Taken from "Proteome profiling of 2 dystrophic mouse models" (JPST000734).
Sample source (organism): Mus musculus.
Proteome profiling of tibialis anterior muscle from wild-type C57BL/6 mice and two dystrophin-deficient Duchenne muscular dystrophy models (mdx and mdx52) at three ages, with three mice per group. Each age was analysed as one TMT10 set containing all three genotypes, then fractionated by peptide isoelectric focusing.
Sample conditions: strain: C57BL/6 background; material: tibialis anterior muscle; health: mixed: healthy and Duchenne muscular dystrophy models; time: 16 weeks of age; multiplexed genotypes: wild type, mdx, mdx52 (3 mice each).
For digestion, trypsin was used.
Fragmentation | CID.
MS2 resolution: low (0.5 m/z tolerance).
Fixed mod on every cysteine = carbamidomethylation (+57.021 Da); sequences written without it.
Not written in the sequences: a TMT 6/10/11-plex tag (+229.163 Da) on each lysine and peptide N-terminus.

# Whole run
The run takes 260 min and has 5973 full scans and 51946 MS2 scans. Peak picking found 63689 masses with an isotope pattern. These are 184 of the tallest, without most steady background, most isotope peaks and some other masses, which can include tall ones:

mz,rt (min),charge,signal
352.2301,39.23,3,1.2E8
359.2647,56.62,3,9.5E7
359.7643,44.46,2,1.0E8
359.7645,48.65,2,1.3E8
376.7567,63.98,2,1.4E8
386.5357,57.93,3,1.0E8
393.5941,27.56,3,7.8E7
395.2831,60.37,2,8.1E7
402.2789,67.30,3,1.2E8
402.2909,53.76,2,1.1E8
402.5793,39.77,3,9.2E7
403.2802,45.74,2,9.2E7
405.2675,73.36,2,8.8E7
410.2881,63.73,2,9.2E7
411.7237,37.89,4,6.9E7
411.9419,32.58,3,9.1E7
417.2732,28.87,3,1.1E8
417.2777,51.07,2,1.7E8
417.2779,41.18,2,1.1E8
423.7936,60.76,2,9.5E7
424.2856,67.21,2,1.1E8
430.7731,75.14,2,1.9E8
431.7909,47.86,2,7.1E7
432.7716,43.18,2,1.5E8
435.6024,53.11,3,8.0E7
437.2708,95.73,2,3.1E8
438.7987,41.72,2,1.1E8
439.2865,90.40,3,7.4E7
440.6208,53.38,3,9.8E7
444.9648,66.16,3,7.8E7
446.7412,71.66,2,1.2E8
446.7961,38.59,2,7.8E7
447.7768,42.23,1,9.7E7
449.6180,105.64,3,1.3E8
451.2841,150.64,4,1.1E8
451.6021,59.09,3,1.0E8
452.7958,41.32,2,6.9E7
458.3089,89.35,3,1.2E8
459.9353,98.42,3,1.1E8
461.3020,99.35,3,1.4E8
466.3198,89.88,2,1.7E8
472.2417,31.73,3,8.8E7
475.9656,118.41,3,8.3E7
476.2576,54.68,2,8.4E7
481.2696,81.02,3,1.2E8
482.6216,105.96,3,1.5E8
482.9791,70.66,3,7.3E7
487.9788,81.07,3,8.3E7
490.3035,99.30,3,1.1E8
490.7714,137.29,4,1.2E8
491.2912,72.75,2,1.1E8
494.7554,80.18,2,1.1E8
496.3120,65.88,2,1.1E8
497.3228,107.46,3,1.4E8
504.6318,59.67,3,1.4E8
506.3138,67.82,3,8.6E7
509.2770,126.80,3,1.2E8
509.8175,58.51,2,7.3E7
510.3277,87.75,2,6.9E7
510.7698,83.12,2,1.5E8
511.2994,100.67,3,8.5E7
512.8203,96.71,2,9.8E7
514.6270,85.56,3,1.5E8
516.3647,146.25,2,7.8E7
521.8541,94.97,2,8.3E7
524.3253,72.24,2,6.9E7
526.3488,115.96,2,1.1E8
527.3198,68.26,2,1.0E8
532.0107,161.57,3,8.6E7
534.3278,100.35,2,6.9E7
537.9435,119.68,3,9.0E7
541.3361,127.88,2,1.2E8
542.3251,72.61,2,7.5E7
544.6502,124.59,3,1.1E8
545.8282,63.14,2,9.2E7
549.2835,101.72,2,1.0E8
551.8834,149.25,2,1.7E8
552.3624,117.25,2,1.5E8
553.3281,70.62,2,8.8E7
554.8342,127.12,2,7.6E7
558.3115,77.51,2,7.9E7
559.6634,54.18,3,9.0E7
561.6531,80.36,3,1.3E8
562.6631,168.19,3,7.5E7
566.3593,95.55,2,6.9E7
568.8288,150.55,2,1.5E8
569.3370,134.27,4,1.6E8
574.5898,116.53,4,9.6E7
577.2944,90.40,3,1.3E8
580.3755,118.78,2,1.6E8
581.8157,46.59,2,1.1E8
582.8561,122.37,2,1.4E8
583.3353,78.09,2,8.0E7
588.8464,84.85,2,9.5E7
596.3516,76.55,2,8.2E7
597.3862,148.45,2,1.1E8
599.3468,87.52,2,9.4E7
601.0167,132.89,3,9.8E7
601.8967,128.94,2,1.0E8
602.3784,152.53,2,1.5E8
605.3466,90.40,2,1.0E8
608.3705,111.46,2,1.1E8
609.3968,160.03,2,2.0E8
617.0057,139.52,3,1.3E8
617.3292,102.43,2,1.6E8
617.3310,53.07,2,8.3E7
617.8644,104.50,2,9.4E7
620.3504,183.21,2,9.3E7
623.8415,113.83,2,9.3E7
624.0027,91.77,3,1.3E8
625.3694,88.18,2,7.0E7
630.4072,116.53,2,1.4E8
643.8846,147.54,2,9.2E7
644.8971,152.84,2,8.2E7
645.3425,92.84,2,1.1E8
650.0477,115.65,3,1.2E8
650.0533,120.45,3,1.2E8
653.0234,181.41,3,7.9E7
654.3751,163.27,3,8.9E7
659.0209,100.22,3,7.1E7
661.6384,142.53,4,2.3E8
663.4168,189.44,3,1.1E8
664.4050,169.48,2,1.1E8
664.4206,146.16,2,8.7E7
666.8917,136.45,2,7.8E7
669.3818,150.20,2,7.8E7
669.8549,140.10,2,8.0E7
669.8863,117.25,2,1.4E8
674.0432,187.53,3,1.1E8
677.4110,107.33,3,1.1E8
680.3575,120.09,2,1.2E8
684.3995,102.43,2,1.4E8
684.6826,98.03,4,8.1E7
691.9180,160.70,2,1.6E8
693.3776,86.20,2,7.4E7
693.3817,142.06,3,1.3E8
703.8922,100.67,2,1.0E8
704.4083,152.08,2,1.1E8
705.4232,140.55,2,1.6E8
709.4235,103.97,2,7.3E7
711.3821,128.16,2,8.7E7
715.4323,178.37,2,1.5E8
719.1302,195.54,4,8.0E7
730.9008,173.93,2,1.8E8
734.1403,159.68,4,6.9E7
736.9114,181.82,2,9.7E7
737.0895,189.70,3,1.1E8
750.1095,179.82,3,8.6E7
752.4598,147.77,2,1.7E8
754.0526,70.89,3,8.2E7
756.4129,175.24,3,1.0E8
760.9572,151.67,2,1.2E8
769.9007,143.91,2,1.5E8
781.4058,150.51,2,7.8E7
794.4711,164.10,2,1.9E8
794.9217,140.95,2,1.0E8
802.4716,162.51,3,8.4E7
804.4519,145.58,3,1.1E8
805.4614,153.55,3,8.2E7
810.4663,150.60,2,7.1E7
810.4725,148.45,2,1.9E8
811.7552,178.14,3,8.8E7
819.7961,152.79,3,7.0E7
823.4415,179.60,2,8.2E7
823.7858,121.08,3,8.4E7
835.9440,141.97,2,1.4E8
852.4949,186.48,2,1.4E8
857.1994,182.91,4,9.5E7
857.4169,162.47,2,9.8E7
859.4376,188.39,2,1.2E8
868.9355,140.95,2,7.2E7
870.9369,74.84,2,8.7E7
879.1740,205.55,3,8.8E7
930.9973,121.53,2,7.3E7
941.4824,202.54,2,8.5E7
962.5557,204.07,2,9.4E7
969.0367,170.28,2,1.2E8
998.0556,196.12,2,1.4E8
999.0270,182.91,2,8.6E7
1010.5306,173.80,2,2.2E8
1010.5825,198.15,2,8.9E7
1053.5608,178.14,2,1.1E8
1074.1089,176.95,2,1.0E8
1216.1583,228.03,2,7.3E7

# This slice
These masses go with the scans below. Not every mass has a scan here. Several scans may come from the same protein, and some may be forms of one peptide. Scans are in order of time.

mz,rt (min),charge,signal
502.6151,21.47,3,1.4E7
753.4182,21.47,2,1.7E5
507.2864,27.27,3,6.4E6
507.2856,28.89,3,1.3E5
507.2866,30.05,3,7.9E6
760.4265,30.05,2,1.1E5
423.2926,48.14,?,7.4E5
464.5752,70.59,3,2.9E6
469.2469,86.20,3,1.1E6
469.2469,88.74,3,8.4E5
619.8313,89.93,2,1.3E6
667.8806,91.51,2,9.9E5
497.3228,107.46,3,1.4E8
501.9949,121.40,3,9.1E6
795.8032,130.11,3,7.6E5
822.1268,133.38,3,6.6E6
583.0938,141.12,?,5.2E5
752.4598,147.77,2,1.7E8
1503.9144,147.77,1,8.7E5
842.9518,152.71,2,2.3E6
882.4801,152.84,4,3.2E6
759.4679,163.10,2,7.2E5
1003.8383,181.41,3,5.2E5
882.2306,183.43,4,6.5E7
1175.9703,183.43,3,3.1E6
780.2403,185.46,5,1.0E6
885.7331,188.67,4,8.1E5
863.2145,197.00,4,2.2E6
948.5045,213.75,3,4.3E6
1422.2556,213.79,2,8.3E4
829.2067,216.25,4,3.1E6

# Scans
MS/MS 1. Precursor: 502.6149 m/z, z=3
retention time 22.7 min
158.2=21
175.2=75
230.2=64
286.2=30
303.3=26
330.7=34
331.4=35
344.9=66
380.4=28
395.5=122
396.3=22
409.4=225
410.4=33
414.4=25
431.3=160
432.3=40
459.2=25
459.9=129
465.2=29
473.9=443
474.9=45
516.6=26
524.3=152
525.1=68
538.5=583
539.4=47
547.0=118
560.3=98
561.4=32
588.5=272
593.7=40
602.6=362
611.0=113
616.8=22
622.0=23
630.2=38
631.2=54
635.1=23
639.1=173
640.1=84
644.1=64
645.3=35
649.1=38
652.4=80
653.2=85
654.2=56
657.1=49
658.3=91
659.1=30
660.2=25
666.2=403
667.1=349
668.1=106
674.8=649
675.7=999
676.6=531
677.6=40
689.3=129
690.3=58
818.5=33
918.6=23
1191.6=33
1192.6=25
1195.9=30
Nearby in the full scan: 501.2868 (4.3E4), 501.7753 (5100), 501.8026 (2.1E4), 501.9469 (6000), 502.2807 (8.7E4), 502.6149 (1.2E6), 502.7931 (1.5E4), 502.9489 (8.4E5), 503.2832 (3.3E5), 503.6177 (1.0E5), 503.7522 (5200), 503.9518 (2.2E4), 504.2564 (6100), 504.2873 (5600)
Peak identities:
  175.2 y1 +R
  431.3 y3 +QQ
  560.3 y4 +E
  689.3 y5 +E
  818.5 y6 +E
  588.5 y7^2+ +K
  331.4 b1 +T
  409.4 b3^2+ +KE
  473.9 b4^2+ +E
  538.5 b5^2+ +E
  602.6 b6^2+ +Q
  666.2 b7^2+ +Q
  158.2 y1-NH3
  286.2 y2-NH3
  432.3 y3 13C
  561.4 y4 13C
  690.3 y5 13C
Candidate: TKEEEQQR, 99%
From: Myosin-4 (Myh4, Q5SX39) (or a close relative)

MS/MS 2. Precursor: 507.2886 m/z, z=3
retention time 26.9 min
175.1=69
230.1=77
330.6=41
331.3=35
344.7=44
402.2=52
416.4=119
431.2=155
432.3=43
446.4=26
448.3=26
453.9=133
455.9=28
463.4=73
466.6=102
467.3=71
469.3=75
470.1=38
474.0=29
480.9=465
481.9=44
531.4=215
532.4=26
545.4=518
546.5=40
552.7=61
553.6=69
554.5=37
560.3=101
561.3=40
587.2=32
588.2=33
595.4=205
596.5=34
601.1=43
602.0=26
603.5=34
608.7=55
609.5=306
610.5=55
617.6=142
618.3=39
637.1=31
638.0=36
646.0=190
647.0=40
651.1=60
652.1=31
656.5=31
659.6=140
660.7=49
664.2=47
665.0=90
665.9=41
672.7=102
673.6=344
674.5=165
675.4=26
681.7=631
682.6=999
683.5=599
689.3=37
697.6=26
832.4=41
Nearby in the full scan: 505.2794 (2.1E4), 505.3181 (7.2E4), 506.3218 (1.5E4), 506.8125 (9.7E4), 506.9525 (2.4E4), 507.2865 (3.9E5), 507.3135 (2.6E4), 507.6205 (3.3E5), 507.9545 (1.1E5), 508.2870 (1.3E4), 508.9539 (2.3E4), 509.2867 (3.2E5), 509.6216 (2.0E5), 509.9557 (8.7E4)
Compared with scan 1, the neutral mass is about 14.02 Da heavier. Shared peaks include scan 1's b1, y1, y3, y4 and y5. Moved by the same mass, divided by the ion's charge: scan 1's b3^2+ to 416.4, b4^2+ to 480.9, b5^2+ to 545.4, b6^2+ to 609.5, b7^2+ to 673.6.
Peak identities:
  175.1 y1 +R
  431.2 y3 +QQ
  560.3 y4 +E
  689.3 y5 +E
  832.4 y6 +E(me)
  595.4 y7^2+ +K
  331.3 b1 +T
  416.4 b3^2+ +KE(me)
  480.9 b4^2+ +E
  545.4 b5^2+ +E
  609.5 b6^2+ +Q
  673.6 b7^2+ +Q
  432.3 y3 13C
  561.3 y4 13C
Candidate: TKE(me)EEQQR, 80%; or TKEE(me)EQQR, 10%
Positional isomers that this scan does not fully resolve.
From: Myosin-4 (Myh4, Q5SX39) (or a close relative)

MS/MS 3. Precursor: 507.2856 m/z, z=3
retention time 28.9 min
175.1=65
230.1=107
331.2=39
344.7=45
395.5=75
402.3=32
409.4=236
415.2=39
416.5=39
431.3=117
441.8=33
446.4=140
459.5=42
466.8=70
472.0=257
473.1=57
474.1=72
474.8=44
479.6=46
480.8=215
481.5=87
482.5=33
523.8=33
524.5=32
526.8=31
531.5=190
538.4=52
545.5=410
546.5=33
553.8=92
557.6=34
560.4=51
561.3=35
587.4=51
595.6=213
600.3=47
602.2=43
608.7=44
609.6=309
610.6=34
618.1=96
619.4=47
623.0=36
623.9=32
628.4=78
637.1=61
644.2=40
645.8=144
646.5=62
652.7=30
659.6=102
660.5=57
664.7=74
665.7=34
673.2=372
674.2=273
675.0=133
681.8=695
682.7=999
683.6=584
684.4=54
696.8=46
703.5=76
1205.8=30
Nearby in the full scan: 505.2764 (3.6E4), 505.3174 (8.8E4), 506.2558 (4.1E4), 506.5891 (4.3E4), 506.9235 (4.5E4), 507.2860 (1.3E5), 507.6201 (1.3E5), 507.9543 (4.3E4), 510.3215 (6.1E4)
Against scan 1, the neutral mass is about 14.01 Da heavier. Shared peaks include that scan's b1, b3^2+, y1, y3 and y4. Shifted by that mass, divided by the ion's charge: that scan's b4^2+ to 480.8, b5^2+ to 545.5, b6^2+ to 609.6, b7^2+ to 673.2, y5 to 703.5.
Peak identities:
  175.1 y1 +R
  431.3 y3 +QQ
  560.4 y4 +E
  703.5 y5 +E(me)
  595.6 y7^2+ +KE
  331.2 b1 +T
  344.7 b2^2+ +K
  409.4 b3^2+ +E
  480.8 b4^2+ +E(me)
  545.5 b5^2+ +E
  609.6 b6^2+ +Q
  673.2 b7^2+ +Q
  472.0 b4-H2O^2+
Candidate: TKEE(me)EQQR, 85%
From: Myosin-4 (Myh4, Q5SX39) (or a close relative)

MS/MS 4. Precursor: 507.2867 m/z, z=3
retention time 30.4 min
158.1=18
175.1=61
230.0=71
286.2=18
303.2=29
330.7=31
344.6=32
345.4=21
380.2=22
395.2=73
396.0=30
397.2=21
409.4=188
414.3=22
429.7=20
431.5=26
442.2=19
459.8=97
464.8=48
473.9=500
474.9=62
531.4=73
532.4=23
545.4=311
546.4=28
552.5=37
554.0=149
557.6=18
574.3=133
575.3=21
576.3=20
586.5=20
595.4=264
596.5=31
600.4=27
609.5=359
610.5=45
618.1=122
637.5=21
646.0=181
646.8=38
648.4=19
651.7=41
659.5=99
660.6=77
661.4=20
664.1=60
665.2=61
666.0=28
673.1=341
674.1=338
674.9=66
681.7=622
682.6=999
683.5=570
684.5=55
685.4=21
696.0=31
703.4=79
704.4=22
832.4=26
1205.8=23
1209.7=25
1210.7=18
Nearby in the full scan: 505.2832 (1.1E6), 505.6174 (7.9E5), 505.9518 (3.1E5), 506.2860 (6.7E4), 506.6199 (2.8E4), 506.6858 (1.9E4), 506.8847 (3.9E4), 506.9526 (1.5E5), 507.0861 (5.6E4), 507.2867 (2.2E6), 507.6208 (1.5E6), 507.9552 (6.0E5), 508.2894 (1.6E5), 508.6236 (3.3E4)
The same precursor as scan 3, but 2 min later. A modification may sit on another residue here, which would move the fragments between the two sites. Shared peaks include scan 3's b3^2+, b5^2+, b6^2+, b7^2+, y1, y5 and y7^2+.
Peak identities:
  175.1 y1 +R
  574.3 y4 +E(me)QQ
  703.4 y5 +E
  832.4 y6 +E
  595.4 y7^2+ +K
  409.4 b3^2+ +TKE
  473.9 b4^2+ +E
  545.4 b5^2+ +E(me)
  609.5 b6^2+ +Q
  673.1 b7^2+ +Q
  414.3 y3-NH3
  575.3 y4 13C
  704.4 y5 13C
Candidate: TKEEE(me)QQR, 90%
From: Myosin-4 (Myh4, Q5SX39) (or a close relative)

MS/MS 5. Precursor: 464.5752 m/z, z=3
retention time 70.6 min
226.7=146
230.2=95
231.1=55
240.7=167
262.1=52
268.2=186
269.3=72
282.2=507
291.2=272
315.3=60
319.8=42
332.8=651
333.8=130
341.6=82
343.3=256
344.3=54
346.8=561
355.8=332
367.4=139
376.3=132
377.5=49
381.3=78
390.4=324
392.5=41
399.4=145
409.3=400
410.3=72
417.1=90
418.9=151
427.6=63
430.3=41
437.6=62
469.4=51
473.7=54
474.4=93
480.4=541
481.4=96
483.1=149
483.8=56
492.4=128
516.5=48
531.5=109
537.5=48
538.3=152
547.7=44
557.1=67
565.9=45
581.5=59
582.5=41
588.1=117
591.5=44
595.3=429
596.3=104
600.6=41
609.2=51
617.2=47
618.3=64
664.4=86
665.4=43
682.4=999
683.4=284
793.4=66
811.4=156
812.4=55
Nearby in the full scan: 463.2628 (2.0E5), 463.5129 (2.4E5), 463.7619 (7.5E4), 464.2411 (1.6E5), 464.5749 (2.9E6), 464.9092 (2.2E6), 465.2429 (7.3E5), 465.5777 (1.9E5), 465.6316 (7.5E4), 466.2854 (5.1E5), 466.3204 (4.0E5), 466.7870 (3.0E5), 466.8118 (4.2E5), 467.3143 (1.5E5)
Peak identities:
  262.1 y2 +SR
  409.3 y3 +F
  538.3 y4 +E
  595.3 y5 +G
  682.4 y6 +S
  341.6 y6^2+
  811.4 y7 +E
  343.3 b1 +L
  480.4 b2 +H
  240.7 b2^2+
  581.5 b3 +T
  291.2 b3^2+
  355.8 b4^2+ +E
  399.4 b5^2+ +S
  492.4 b7^2+ +GE
  565.9 b8^2+ +F
  664.4 y6-H2O
  332.8 y6-H2O^2+
  793.4 y7-H2O
  390.4 b5-H2O^2+
  418.9 b6-H2O^2+
  315.3 a1
  410.3 y3 13C
  481.4 b2 13C
  596.3 y5 13C
  683.4 y6 13C
  812.4 y7 13C
Candidate: LHTESGEFSR, 99%
From: Myosin-4 (Myh4, Q5SX39)

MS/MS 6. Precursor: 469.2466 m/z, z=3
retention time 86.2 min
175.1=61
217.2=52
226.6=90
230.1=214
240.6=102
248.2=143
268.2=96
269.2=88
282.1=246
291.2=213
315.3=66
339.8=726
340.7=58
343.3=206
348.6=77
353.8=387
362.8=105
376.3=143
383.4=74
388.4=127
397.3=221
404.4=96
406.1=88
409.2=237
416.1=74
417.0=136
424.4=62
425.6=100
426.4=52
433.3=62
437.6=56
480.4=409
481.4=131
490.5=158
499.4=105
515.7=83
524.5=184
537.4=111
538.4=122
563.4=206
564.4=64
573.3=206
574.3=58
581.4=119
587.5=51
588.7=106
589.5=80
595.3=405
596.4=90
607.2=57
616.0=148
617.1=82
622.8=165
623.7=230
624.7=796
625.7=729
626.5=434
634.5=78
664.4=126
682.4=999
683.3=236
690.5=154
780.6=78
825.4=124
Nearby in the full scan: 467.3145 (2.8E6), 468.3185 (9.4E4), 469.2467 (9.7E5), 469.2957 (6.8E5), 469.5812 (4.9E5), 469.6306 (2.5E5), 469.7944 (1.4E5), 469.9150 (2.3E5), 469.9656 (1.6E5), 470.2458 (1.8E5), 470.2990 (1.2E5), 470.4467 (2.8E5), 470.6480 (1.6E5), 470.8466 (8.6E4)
Compared with scan 5, this peptide measures about 14.01 Da heavier. The peaks in common include that scan's b2, b2^2+, b3, b3^2+, y3, y4, y5 and y6. Moved by the same mass, divided by the ion's charge: scan 5's b4^2+ to 362.8, b7^2+ to 499.4, y7 to 825.4.
Peak identities:
  175.1 y1 +R
  409.2 y3 +FS
  538.4 y4 +E
  595.3 y5 +G
  682.4 y6 +S
  825.4 y7 +E(me)
  343.3 b1 +L
  480.4 b2 +H
  240.6 b2^2+
  581.4 b3 +T
  291.2 b3^2+
  362.8 b4^2+ +E(me)
  499.4 b7^2+ +SGE
  397.3 b5-H2O^2+
  490.5 b7-H2O^2+
  315.3 a1
  481.4 b2 13C
  596.4 y5 13C
  683.3 y6 13C
Candidate: LHTE(me)SGEFSR, 90%
From: Myosin-4 (Myh4, Q5SX39)

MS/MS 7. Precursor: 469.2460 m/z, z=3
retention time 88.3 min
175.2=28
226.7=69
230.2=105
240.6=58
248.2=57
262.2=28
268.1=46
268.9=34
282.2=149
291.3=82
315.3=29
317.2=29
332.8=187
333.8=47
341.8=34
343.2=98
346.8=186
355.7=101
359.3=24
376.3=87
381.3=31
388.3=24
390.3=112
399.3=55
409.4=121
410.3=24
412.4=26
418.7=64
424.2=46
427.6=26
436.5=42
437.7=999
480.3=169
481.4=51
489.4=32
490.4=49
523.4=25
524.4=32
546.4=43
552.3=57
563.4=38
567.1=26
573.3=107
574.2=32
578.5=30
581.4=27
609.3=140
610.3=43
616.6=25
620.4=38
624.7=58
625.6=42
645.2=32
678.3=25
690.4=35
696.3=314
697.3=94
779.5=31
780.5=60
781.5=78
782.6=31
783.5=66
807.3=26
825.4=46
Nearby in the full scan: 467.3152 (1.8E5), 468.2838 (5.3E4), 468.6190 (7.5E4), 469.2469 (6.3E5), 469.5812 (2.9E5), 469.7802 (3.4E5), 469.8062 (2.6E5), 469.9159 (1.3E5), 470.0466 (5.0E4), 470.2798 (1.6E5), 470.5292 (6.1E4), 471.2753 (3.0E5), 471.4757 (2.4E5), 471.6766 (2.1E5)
The same precursor as scan 6, but 2 min later. A modification may sit on another residue here, which would move the fragments between the two sites. Shared peaks include scan 6's b1, b2, b3, b3^2+, y1, y3 and y7.
Peak identities:
  175.2 y1 +R
  262.2 y2 +S
  409.4 y3 +F
  552.3 y4 +E(me)
  609.3 y5 +G
  696.3 y6 +S
  825.4 y7 +E
  343.2 b1 +L
  480.3 b2 +H
  581.4 b3 +T
  291.3 b3^2+
  355.7 b4^2+ +E
  573.3 b8^2+
  282.2 b3-H2O^2+
  779.5 b5-H2O
  390.3 b5-H2O^2+
  315.3 a1
  410.3 y3 13C
  481.4 b2 13C
  610.3 y5 13C
  697.3 y6 13C
Candidate: LHTESGE(me)FSR, 90%
From: Myosin-4 (Myh4, Q5SX39)

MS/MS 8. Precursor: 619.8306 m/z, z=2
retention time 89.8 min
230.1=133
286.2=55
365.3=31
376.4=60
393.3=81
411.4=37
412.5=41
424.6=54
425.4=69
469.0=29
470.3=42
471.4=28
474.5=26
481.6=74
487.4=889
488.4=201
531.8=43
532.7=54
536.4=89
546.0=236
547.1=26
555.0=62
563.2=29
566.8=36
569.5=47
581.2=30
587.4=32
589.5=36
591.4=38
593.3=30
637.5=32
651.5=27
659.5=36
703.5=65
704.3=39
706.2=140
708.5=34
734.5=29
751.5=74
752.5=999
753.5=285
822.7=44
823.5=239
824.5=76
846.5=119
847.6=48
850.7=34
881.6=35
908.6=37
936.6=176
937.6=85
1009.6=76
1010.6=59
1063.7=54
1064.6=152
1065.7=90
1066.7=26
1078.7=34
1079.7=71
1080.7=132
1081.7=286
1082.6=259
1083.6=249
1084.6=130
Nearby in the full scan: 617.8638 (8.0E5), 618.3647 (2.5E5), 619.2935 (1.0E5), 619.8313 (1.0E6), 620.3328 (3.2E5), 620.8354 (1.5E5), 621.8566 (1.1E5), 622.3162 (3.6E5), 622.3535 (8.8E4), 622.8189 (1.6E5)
Peak identities:
  487.4 y4
  703.5 y6 +TD
  846.5 y7 +E(me)
  393.3 b1 +Y
  536.4 b2 +E(me)
  637.5 b3 +T
  752.5 b4 +D
  823.5 b5 +A
  936.6 b6 +I
  1064.6 b7 +Q
  286.2 y2-NH3
  470.3 y4-NH3
  734.5 b4-H2O
  365.3 a1
  908.6 a6
  488.4 y4 13C
  704.3 y6 13C
  753.5 b4 13C
  824.5 b5 13C
  847.6 y7 13C
  937.6 b6 13C
  1065.7 b7 13C
Candidate: YE(me)TDAIQR, 90%
From: Myosin-4 (Myh4, Q5SX39) (or a close relative)

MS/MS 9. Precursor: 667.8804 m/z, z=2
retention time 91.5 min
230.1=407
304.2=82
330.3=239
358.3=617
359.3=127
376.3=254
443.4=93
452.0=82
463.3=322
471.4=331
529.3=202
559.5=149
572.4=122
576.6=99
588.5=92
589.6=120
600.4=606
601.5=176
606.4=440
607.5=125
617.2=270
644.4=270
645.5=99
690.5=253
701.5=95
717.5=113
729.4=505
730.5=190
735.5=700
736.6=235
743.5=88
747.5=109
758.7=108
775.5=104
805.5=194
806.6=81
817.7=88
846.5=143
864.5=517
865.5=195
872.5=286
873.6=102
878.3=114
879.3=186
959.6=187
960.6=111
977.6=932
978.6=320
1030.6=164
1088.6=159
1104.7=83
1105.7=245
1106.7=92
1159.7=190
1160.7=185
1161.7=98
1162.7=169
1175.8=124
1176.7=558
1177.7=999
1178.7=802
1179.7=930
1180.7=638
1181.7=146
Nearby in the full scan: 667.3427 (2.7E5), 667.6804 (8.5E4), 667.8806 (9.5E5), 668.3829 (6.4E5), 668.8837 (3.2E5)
Peak identities:
  376.3 y1 +K
  463.3 y2 +S
  606.4 y3 +E(me)
  735.5 y4 +E
  864.5 y5 +E
  977.6 y6 +L
  358.3 b1 +Q
  471.4 b2 +L
  600.4 b3 +E
  729.4 b4 +E
  872.5 b5 +E(me)
  330.3 a1
  443.4 a2
  572.4 a3
  959.6 b6 or y6-H2O
  601.5 b3 13C
  607.5 y3 13C
  730.5 b4 13C
  736.6 y4 13C
  865.5 y5 13C
  873.6 b5 13C
  978.6 y6 13C
Candidate: QLEEE(me)SK, 85%
From: Myosin-4 (Myh4, Q5SX39) (or a close relative)

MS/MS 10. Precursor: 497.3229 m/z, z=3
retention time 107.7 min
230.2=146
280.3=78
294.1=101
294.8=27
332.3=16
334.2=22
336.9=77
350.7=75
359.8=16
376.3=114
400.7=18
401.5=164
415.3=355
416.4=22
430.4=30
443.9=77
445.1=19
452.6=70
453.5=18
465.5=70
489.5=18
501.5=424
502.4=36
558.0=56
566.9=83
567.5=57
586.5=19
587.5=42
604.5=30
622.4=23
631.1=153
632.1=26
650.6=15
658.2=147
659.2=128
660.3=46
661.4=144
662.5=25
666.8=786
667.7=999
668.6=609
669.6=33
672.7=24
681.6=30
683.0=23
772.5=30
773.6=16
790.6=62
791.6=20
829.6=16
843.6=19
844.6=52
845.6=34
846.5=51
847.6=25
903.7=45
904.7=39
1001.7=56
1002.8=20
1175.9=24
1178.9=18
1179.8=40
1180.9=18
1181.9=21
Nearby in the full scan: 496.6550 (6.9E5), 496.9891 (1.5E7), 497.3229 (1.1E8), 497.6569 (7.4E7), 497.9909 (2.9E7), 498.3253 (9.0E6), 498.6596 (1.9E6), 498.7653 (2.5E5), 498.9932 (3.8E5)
Peak identities:
  376.3 y1 +K
  604.5 y3 +DL
  661.4 y4 +G
  790.6 y5 +E
  903.7 y6 +L
  587.5 b1 +K
  415.3 b3^2+ +LE
  1001.7 b5 +GD
  501.5 b5^2+
  558.0 b6^2+ +L
  772.5 y5-H2O
  672.7 a2
  294.1 b1^2+ or y3-H2O^2+
  662.5 y4 13C
  773.6 y5-H2O 13C
  791.6 y5 13C
  1002.8 b5 13C
Candidate: KLEGDLK, 50%; or KLEGDIK, 50%
Mass alone cannot separate the I and L versions.
From: Myosin-4 (Myh4, Q5SX39) (or a close relative)

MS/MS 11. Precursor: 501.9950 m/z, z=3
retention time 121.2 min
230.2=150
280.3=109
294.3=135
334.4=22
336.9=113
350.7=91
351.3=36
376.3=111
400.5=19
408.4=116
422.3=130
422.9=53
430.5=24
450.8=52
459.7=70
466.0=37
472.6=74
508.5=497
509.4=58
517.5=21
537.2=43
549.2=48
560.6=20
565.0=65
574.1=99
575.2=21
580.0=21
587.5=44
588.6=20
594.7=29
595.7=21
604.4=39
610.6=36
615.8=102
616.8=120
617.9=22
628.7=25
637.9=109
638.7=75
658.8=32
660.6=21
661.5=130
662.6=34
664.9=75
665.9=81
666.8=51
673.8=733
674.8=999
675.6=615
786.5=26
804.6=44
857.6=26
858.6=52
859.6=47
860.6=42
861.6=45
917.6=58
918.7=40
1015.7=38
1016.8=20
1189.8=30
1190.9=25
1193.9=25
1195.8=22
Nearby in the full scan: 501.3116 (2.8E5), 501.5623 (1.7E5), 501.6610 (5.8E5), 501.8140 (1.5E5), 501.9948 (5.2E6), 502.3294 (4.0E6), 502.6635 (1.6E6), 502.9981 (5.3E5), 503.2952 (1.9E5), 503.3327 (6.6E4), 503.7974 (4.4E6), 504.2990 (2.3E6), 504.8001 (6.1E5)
Peak identities:
  376.3 y1 +K
  604.4 y3 +DL
  661.5 y4 +G
  804.6 y5 +E(me)
  917.6 y6 +L
  587.5 b1 +K
  294.3 b1^2+
  350.7 b2^2+ +L
  422.3 b3^2+ +E(me)
  1015.7 b5 +GD
  508.5 b5^2+
  565.0 b6^2+ +L
  588.6 b1 13C
  662.6 y4 13C
  918.7 y6 13C
  1016.8 b5 13C
Candidate: KLE(me)GDLK, 65%; or KLE(me)GDIK, 20%
Mass alone cannot separate the I and L versions.
From: Myosin-4 (Myh4, Q5SX39) (or a close relative)

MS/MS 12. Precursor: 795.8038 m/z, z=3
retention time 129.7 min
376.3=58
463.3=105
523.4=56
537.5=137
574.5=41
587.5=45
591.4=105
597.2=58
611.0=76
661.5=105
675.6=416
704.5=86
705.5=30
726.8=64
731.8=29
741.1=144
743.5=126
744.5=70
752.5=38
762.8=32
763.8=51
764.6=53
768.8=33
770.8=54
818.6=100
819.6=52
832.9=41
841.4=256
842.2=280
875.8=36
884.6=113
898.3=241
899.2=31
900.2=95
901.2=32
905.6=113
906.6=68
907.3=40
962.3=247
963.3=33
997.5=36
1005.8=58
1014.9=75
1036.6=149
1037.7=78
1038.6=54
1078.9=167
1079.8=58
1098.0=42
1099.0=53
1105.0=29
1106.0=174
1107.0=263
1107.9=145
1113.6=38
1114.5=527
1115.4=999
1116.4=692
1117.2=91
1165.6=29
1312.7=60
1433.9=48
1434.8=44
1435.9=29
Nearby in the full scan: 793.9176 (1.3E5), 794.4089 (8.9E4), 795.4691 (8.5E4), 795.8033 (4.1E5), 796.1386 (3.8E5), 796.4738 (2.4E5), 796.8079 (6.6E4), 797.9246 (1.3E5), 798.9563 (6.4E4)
Peak identities:
  376.3 y1 +K
  463.3 y2 +S
  591.4 y3 +Q
  704.5 y4 +L
  818.6 y5 +N
  905.6 y6 +S
  1036.6 y7 +M
  1165.6 y8 +E
  1312.7 y9 +F
  900.2 y11^2+ +KE
  587.5 b1 +K
  537.5 b3^2+ +KE
  611.0 b4^2+ +F
  675.6 b5^2+ +E
  741.1 b6^2+ +M
  841.4 b8^2+ +SN
  898.3 b9^2+ +L
  962.3 b10^2+ +Q
  1005.8 b11^2+ +S
  705.5 y4 13C
  819.6 y5 13C
  906.6 y6 13C
  1037.7 y7 13C
Candidate: KKEFEMSNLQSK, 99%
From: Myosin-4 (Myh4, Q5SX39) (or a close relative)

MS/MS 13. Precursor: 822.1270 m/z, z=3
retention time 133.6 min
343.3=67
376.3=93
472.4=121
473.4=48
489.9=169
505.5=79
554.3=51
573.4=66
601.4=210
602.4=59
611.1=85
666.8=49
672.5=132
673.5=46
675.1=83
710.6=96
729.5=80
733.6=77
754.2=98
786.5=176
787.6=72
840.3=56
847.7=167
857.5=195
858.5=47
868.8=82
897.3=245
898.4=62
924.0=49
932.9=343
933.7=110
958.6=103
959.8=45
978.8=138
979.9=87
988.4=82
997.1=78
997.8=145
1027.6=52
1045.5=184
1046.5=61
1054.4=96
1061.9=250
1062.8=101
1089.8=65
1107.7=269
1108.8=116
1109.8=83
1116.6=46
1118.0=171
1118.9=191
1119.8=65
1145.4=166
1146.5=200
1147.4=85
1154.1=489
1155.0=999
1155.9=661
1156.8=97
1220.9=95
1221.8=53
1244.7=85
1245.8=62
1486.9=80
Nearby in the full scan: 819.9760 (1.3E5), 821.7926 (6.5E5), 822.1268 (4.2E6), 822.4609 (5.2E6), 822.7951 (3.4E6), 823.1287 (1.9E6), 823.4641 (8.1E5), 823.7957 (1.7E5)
Peak identities:
  376.3 y1 +K
  733.6 y2 +K
  847.7 y3 +N
  978.8 y4 +M
  489.9 y4^2+
  1107.7 y5 +E
  1220.9 y6 +I
  611.1 y6^2+
  675.1 y7^2+ +Q
  710.6 y8^2+ +A
  754.2 y9^2+ +S
  840.3 y11^2+ +AT
  868.8 y12^2+ +G
  897.3 y13^2+ +G
  932.9 y14^2+ +A
  997.1 y15^2+ +E
  1061.9 y16^2+ +E
  343.3 b1 +L
  472.4 b2 +E
  601.4 b3 +E
  672.5 b4 +A
  729.5 b5 +G
  786.5 b6 +G
  857.5 b7 +A
  958.6 b8 +T
  1116.6 b10 +SA
  1244.7 b11 +Q
  1486.9 b13 +IE
  1089.8 y5-H2O
  988.4 y15-H2O^2+
  1027.6 b9-H2O
  1045.5 b16^2+ or b9
  473.4 b2 13C
  602.4 b3 13C
  673.5 b4 13C
  787.6 b6 13C
  858.5 b7 13C
  959.8 b8 13C
  979.9 y4 13C
  1108.8 y5 13C
  1221.8 y6 13C
  1245.8 b11 13C
Candidate: LEEAGGATSAQIEMNKK, 99%
From: Myosin-4 (Myh4, Q5SX39) (or a close relative)

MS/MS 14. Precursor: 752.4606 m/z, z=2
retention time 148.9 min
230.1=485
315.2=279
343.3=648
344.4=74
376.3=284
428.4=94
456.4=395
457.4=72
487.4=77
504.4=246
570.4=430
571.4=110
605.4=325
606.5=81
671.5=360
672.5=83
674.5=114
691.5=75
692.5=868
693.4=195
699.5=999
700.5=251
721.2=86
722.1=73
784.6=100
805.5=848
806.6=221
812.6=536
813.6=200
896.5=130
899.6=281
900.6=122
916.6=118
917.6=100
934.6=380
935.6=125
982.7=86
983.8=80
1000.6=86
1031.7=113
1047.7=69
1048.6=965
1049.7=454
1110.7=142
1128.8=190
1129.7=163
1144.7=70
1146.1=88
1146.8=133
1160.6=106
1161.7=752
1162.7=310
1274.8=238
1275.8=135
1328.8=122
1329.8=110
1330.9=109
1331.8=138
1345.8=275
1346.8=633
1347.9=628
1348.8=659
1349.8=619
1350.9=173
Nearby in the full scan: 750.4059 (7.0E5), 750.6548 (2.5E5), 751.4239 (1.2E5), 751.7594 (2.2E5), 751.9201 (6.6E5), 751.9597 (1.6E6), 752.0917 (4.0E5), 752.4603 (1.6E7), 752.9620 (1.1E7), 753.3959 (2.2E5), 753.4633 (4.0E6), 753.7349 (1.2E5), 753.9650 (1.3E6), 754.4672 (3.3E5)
Peak identities:
  376.3 y1 +K
  504.4 y2 +Q
  605.4 y3 +T
  692.5 y4 +S
  805.5 y5 +L
  934.6 y6 +E
  1048.6 y7 +N
  1161.7 y8 +I
  343.3 b1 +L
  456.4 b2 +I
  570.4 b3 +N
  699.5 b4 +E
  812.6 b5 +L
  899.6 b6 +S
  1000.6 b7 +T
  1128.8 b8 +Q
  487.4 y2-NH3
  674.5 y4-H2O
  916.6 y6-H2O
  1031.7 y7-NH3
  1144.7 y8-NH3
  1110.7 b8-H2O
  315.2 a1
  428.4 a2
  457.4 b2 13C
  571.4 b3 13C
  606.5 y3 13C
  693.4 y4 13C
  700.5 b4 13C
  806.6 y5 13C
  813.6 b5 13C
  900.6 b6 13C
  935.6 y6 13C
  1049.7 y7 13C
  1129.7 b8 13C
  1162.7 y8 13C
Candidate: LINELSTQK, 99%
From: Myosin-4 (Myh4, Q5SX39)

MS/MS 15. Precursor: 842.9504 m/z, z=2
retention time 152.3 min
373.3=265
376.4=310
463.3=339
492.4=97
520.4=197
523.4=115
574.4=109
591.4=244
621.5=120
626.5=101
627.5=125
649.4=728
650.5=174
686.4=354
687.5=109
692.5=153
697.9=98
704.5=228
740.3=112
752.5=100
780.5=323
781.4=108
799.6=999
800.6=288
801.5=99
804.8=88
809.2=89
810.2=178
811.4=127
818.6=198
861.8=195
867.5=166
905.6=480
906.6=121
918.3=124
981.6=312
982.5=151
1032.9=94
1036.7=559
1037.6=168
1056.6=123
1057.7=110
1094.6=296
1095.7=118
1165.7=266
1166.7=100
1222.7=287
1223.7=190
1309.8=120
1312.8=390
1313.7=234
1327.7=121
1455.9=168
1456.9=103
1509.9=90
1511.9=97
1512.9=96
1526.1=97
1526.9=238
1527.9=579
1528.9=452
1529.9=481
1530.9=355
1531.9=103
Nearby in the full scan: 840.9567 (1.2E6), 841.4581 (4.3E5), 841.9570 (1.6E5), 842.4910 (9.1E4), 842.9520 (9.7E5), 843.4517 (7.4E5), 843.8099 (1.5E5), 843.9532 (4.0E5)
Compared with scan 12, the neutral mass is about 700.50 Da lighter. Shared peaks include scan 12's y2, y3, y4, y5, y6, y7, y8 and y9.
Peak identities:
  376.4 y1 +K
  463.3 y2 +S
  591.4 y3 +Q
  704.5 y4 +L
  818.6 y5 +N
  905.6 y6 +S
  1036.7 y7 +M
  1165.7 y8 +E
  1312.8 y9 +F
  373.3 b1 +E(me)
  520.4 b2 +F
  649.4 b3 +E
  780.5 b4 +M
  867.5 b5 +S
  981.6 b6 +N
  1094.6 b7 +L
  1222.7 b8 +Q
  1309.8 b9 +S
  492.4 a2
  621.5 a3
  752.5 a4
  574.4 y3-NH3 or y8-H2O^2+
  650.5 b3 13C
  781.4 b4 13C
  906.6 y6 13C
  982.5 b6 13C
  1037.6 y7 13C
  1095.7 b7 13C
  1166.7 y8 13C
  1223.7 b8 13C
  1313.7 y9 13C
Candidate: E(me)FEMSNLQSK, 90%
From: Myosin-4 (Myh4, Q5SX39) (or a close relative)

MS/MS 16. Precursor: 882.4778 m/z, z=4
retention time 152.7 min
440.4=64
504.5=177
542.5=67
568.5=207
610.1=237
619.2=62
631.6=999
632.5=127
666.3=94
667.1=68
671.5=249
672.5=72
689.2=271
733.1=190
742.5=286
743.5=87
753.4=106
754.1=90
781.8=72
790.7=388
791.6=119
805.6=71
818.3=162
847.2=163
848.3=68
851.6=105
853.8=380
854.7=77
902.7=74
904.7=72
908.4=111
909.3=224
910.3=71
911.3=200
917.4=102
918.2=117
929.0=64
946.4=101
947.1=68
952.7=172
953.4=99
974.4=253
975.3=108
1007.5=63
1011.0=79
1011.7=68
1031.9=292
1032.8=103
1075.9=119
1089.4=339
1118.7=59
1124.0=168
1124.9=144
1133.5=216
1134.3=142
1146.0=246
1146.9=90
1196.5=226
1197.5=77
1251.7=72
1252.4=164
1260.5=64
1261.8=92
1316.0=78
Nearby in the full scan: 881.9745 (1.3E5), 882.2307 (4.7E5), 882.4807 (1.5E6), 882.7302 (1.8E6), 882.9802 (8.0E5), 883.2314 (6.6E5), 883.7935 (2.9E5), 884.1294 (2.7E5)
Peak identities:
  805.6 y5
  904.7 y6 +V
  1261.8 y7 +K
  631.6 y7^2+
  689.2 y8^2+ +D
  753.4 y9^2+ +E
  853.8 y11^2+ +AE
  918.2 y12^2+ +Q(deam)
  1031.9 y14^2+ +DL
  1089.4 y15^2+ +D
  1146.0 y16^2+ +L
  1196.5 y17^2+ +T
  1260.5 y18^2+ +Q
  542.5 b3 +ALQ
  671.5 b4 +E
  742.5 b5 +A
  440.4 b6^2+ +H
  1007.5 b7 +Q
  504.5 b7^2+
  568.5 b8^2+ +Q
  733.1 b11^2+ +TLD
  790.7 b12^2+ +D
  847.2 b13^2+ +L
  1133.5 b18^2+
  908.4 b20^3+ +KV
  1251.7 y18-H2O^2+
  1118.7 b8-NH3
  672.5 b4 13C
  743.5 b5 13C
Candidate: ALQEAHQQTLDDLQ(deam)AEEDKVNTLTK, 65%; or ALQEAHQQ(deam)TLDDLQAEEDKVNTLTK, 15%; or ALQEAHQQTLDDLQAEEDKVNTLTK via the M+1 peak, 10%
From: Myosin-4 (Myh4, Q5SX39) (or a close relative)

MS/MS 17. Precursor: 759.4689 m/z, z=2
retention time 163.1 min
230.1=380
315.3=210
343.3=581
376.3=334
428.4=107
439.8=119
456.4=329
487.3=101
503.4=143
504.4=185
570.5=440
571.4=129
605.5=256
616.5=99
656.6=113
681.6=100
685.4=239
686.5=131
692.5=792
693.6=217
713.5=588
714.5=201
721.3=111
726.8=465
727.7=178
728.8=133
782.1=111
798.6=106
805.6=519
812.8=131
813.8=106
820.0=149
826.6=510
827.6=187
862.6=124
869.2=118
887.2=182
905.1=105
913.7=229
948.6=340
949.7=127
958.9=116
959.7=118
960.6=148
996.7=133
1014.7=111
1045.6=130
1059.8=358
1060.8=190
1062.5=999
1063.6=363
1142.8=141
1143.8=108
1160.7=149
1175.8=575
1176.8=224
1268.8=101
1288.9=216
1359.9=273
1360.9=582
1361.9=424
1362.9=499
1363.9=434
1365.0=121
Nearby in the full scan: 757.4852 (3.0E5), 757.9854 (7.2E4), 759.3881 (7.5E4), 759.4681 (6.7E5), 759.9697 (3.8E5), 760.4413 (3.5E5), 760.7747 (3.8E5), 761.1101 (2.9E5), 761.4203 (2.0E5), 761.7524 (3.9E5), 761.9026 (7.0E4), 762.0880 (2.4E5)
Compared with scan 14, the neutral mass is about 14.02 Da heavier. Shared peaks include scan 14's b1, b2, b3, y1, y2, y3, y4 and y5. Moved by the same mass: scan 14's b4 to 713.5, b5 to 826.6, b6 to 913.7, b7 to 1014.7, b8 to 1142.8.
Peak identities:
  376.3 y1 +K
  504.4 y2 +Q
  605.5 y3 +T
  692.5 y4 +S
  805.6 y5 +L
  948.6 y6 +E(me)
  1062.5 y7 +N
  1175.8 y8 +I
  343.3 b1 +L
  456.4 b2 +I
  570.5 b3 +N
  713.5 b4 +E(me)
  826.6 b5 +L
  913.7 b6 +S
  1014.7 b7 +T
  1142.8 b8 +Q
  487.3 y2-NH3
  1045.6 y7-NH3
  996.7 b7-H2O
  315.3 a1
  428.4 a2
  798.6 a5
  571.4 b3 13C
  693.6 y4 13C
  714.5 b4 13C
  827.6 b5 13C
  949.7 y6 13C
  1063.6 y7 13C
  1143.8 b8 13C
  1176.8 y8 13C
Candidate: LINE(me)LSTQK, 90%
From: Myosin-4 (Myh4, Q5SX39)

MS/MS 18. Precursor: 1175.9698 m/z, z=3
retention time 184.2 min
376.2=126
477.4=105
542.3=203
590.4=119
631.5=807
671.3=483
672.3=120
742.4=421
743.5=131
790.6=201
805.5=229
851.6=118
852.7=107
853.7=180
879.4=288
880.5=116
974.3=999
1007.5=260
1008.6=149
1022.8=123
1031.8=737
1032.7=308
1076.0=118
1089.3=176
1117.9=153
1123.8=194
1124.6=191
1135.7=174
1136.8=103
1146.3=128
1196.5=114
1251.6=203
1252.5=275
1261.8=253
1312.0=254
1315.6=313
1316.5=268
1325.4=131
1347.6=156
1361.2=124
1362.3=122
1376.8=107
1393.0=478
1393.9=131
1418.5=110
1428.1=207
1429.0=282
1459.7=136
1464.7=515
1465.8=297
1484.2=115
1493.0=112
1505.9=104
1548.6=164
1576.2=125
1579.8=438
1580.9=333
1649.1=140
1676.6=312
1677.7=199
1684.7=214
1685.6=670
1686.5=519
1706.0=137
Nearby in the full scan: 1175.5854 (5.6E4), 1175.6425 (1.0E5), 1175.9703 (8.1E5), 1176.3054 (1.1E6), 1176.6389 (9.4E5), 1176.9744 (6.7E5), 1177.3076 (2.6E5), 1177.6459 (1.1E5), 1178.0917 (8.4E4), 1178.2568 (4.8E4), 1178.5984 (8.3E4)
Peak identities:
  376.2 y1 +K
  477.4 y2 +T
  590.4 y3 +L
  805.5 y5 +NT
  1261.8 y7 +KV
  631.5 y7^2+
  1376.8 y8 +D
  1505.9 y9 +E
  1706.0 y11 +AE
  853.7 y11^2+
  974.3 y13^2+ +LQ
  1031.8 y14^2+ +D
  1089.3 y15^2+ +D
  1196.5 y17^2+ +TL
  1393.0 y20^2+ +HQQ
  1428.1 y21^2+ +A
  1493.0 y22^2+ +E
  542.3 b3 +ALQ
  671.3 b4 +E
  742.4 b5 +A
  879.4 b6 +H
  1007.5 b7 +Q
  1135.7 b8 +Q
  1464.7 b11 +TLD
  1579.8 b12 +D
  790.6 b12^2+
  1312.0 b19^2+
  1361.2 b20^2+ +V
  1418.5 b21^2+ +N
  1576.2 b24^2+ +TLT
  1459.7 b22-H2O^2+
  1076.0 b17^2+ or y24^3+
  672.3 b4 13C
  743.5 b5 13C
  880.5 b6 13C
  1008.6 b7 13C
  1136.8 b8 13C
  1465.8 b11 13C
  1580.9 b12 13C
Candidate: ALQEAHQQTLDDLQAEEDKVNTLTK, 99%
From: Myosin-4 (Myh4, Q5SX39) (or a close relative)

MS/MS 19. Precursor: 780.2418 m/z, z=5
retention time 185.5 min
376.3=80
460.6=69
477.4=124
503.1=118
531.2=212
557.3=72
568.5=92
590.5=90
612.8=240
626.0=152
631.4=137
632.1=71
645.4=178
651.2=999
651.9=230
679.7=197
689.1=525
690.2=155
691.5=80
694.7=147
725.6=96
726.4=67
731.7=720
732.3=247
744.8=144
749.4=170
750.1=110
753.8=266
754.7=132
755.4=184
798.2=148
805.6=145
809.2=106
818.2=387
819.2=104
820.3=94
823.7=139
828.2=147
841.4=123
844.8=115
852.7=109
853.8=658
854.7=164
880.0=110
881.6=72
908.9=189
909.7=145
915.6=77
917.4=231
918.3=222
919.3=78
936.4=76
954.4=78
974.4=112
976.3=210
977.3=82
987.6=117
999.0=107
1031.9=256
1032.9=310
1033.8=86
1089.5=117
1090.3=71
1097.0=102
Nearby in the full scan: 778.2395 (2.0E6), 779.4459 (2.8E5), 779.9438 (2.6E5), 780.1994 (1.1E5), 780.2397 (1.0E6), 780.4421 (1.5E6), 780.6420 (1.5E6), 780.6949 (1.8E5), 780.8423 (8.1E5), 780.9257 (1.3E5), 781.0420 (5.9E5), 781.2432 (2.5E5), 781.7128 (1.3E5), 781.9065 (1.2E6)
Relative to scan 18, this peptide measures about 371.29 Da heavier. Recurring here: that scan's y1, y2, y3, y5, y11^2+, y13^2+ and y15^2+. Moved by the same mass, divided by the ion's charge: scan 18's b12^2+ to 976.3 (b13^2+ here).
Peak identities:
  376.3 y1 +K
  477.4 y2 +T
  590.5 y3 +L
  691.5 y4 +T
  805.6 y5 +N
  818.2 y10^2+
  853.8 y11^2+ +A
  974.4 y13^2+ +LQ
  1089.5 y15^2+ +DD
  557.3 b6^2+
  626.0 b7^2+ +H
  976.3 b13^2+
  651.2 b13^3+
  1032.9 b14^2+ +L
  731.7 b15^3+ +Q
  881.6 b4-H2O
  689.1 y8^2+ or b14^3+
  1031.9 y14^2+ or b21^3+
Candidate: KALQE(me)AHQQTLDDLQAEEDKVNTLTK, 85%
From: Myosin-4 (Myh4, Q5SX39) (or a close relative)

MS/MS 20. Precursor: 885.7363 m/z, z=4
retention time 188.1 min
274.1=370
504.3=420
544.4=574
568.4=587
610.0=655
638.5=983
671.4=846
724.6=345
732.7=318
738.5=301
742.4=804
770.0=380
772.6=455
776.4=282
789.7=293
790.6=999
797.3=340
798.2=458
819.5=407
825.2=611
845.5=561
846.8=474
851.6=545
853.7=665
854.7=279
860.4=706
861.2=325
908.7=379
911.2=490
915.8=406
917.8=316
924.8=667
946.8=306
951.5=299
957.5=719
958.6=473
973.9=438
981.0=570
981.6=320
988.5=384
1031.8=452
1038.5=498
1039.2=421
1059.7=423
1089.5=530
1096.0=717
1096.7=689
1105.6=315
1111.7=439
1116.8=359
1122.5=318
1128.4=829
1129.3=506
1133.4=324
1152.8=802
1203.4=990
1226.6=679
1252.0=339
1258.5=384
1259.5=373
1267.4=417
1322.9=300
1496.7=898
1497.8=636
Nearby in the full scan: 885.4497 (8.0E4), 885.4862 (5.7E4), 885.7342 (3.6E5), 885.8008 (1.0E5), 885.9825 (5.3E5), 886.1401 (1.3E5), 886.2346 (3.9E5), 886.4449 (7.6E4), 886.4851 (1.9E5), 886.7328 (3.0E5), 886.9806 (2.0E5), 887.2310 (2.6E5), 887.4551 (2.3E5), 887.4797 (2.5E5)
Peak identities: no assignments
Candidate: none found

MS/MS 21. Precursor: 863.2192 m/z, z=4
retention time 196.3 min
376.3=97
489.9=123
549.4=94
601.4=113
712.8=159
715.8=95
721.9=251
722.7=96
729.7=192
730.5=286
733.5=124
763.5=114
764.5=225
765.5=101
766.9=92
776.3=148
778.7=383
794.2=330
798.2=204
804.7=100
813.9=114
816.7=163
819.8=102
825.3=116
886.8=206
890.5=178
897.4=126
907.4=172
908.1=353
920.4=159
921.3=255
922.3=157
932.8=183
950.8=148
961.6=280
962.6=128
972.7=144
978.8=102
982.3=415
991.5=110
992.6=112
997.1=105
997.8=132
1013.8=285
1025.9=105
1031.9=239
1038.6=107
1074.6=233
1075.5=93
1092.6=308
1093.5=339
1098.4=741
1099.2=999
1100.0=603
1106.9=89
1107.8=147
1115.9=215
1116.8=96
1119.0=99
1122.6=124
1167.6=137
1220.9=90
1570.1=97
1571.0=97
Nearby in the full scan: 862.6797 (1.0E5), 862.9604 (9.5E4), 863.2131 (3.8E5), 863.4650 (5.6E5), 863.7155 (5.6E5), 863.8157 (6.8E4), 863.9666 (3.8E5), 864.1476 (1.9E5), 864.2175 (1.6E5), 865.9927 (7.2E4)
Compared with scan 13, the neutral mass is about 985.49 Da heavier. Recurring here: scan 13's y2, y4, y4^2+, y5, y6, y13^2+, y14^2+ and y15^2+.
Peak identities:
  376.3 y1 +K
  733.5 y2 +K
  978.8 y4 +MN
  489.9 y4^2+
  1107.8 y5 +E
  1220.9 y6 +I
  804.7 y10^2+
  897.4 y13^2+ +GGA
  932.8 y14^2+ +A
  997.1 y15^2+ +E
  950.8 y22^3+
  601.4 b3 +ELE
  730.5 b4 +E
  729.7 b10^2+
  794.2 b11^2+ +E
  886.8 b14^2+ +AGG
  972.7 b16^2+ +AT
  1115.9 b19^2+ +SAQ
  961.6 y4-NH3
  962.6 y4-NH3 13C
Candidate: ELEEISERLEEAGGATSAQIEMNKK, 99%
From: Myosin-4 (Myh4, Q5SX39) (or a close relative)

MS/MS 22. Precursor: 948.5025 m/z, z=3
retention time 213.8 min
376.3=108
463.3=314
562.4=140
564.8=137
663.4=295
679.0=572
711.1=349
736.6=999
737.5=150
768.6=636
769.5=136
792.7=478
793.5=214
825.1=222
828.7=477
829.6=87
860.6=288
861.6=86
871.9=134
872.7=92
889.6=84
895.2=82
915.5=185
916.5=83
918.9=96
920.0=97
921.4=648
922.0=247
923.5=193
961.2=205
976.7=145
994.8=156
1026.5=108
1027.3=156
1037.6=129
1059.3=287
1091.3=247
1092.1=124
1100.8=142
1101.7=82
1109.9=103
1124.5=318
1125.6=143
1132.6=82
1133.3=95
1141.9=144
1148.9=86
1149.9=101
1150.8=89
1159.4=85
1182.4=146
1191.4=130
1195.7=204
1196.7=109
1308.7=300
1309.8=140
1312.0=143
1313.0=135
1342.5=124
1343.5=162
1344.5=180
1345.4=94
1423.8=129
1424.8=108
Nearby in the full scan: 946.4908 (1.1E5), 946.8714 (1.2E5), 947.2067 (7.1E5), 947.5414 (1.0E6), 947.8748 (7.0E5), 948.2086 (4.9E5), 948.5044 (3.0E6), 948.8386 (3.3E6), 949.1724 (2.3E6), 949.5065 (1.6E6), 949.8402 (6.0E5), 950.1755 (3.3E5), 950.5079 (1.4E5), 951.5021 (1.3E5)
Peak identities:
  376.3 y1 +K
  463.3 y2 +S
  562.4 y3 +V
  663.4 y4 +T
  923.5 y6 +ME
  1037.6 y7 +N
  1124.5 y8 +S
  1195.7 y9 +A
  1308.7 y10 +L
  1423.8 y11 +D
  711.1 b8^2+
  768.6 b9^2+ +D
  825.1 b10^2+ +L
  860.6 b11^2+ +A
  961.2 b13^2+ +SN
  1026.5 b14^2+ +M
  1091.3 b15^2+ +E
  1141.9 b16^2+ +T
  1132.6 b16-H2O^2+
  1125.6 y8 13C
  1196.7 y9 13C
  1309.8 y10 13C
  1424.8 y11 13C
Candidate: SELKM(ox)EIDDLASNMETVSK, 99%
From: Myosin-4 (Myh4, Q5SX39)

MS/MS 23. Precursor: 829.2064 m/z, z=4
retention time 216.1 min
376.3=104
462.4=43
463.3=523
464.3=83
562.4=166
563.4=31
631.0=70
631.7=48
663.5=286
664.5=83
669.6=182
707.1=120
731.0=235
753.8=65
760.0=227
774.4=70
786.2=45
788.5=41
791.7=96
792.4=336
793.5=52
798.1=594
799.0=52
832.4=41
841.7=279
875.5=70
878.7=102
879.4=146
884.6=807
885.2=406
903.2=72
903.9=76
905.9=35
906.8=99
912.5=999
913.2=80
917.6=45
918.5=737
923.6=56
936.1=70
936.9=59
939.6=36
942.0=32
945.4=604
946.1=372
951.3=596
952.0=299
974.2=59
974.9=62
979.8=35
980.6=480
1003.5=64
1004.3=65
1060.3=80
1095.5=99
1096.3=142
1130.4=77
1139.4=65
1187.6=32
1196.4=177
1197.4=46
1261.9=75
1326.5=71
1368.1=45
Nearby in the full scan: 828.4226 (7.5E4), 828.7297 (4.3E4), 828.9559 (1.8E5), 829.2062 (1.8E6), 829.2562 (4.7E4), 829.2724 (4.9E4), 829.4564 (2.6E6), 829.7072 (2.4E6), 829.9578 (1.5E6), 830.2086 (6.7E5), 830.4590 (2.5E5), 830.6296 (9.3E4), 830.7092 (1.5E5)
Against scan 22, the neutral mass is about 470.31 Da heavier. The peaks in common include scan 22's y1, y2, y3, y4 and y6. Shifted by that mass, divided by the ion's charge: scan 22's b8^2+ to 946.1 (b10^2+ here), b10^2+ to 1060.3 (b12^2+ here), b11^2+ to 1095.5 (b13^2+ here), b13^2+ to 1196.4 (b15^2+ here), b14^2+ to 1261.9 (b16^2+ here).
Peak identities:
  376.3 y1 +K
  463.3 y2 +S
  562.4 y3 +V
  663.5 y4 +T
  792.4 y5 +E
  923.6 y6 +M
  462.4 y6^2+
  946.1 b10^2+
  669.6 b11^3+ +D
  1060.3 b12^2+ +L
  707.1 b12^3+
  1095.5 b13^2+ +A
  731.0 b13^3+
  1139.4 b14^2+ +S
  760.0 b14^3+
  1196.4 b15^2+ +N
  798.1 b15^3+
  1261.9 b16^2+ +M
  841.7 b16^3+
  884.6 b17^3+ +E
  918.5 b18^3+ +T
  951.3 b19^3+ +V
  774.4 y5-H2O
  464.3 y2 13C
  563.4 y3 13C
  664.5 y4 13C
  793.5 y5 13C
Candidate: EKSELKMEIDDLASNMETVSK, 98%
From: Myosin-4 (Myh4, Q5SX39)

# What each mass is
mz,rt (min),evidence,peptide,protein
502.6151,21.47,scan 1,TKEEEQQR,Myh4 (or a close relative)
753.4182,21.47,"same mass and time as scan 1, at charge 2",TKEEEQQR,Myh4 (or a close relative)
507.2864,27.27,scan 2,TKE(me)EEQQR (site uncertain),Myh4 (or a close relative)
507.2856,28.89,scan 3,TKEE(me)EQQR,Myh4 (or a close relative)
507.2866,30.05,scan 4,TKEEE(me)QQR,Myh4 (or a close relative)
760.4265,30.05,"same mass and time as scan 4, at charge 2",TKEEE(me)QQR,Myh4 (or a close relative)
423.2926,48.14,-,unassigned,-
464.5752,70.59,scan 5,LHTESGEFSR,Myh4
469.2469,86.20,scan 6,LHTE(me)SGEFSR,Myh4
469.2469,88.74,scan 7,LHTESGE(me)FSR,Myh4
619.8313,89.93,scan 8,YE(me)TDAIQR,Myh4 (or a close relative)
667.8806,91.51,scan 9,QLEEE(me)SK,Myh4 (or a close relative)
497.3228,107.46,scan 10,KLEGDLK (I or L uncertain),Myh4 (or a close relative)
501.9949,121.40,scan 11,KLE(me)GDLK (I or L uncertain),Myh4 (or a close relative)
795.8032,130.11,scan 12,KKEFEMSNLQSK,Myh4 (or a close relative)
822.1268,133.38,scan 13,LEEAGGATSAQIEMNKK,Myh4 (or a close relative)
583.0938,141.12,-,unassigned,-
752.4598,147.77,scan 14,LINELSTQK,Myh4
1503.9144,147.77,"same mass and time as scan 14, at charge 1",LINELSTQK,Myh4
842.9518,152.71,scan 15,E(me)FEMSNLQSK,Myh4 (or a close relative)
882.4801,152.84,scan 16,ALQEAHQQTLDDLQ(deam)AEEDKVNTLTK (modification uncertain),Myh4 (or a close relative)
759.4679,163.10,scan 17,LINE(me)LSTQK,Myh4
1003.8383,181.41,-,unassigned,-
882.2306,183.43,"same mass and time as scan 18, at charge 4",ALQEAHQQTLDDLQAEEDKVNTLTK,Myh4 (or a close relative)
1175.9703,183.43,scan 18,ALQEAHQQTLDDLQAEEDKVNTLTK,Myh4 (or a close relative)
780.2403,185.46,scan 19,KALQE(me)AHQQTLDDLQAEEDKVNTLTK,Myh4 (or a close relative)
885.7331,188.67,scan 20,unassigned,-
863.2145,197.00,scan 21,ELEEISERLEEAGGATSAQIEMNKK,Myh4 (or a close relative)
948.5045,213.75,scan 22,SELKM(ox)EIDDLASNMETVSK,Myh4
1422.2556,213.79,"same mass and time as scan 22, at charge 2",SELKM(ox)EIDDLASNMETVSK,Myh4
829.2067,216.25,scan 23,EKSELKMEIDDLASNMETVSK,Myh4

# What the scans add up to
- Scans 1, 2, 3, 4, 5, 6, 7, 8, 9, 10, 11, 12, 13, 14, 15, 16, 17, 18, 19, 21, 22 and 23: 14 peptides of Myosin-4 (Myh4, Q5SX39). These scans cover residues 1001-1026, 1058-1064, 1086-1097, 1146-1170, 1224-1244, 1265-1281, 1284-1293, 1322-1328 and 1379-1386 of its 1939 residues. 10 of the peptides could also come from a close relative.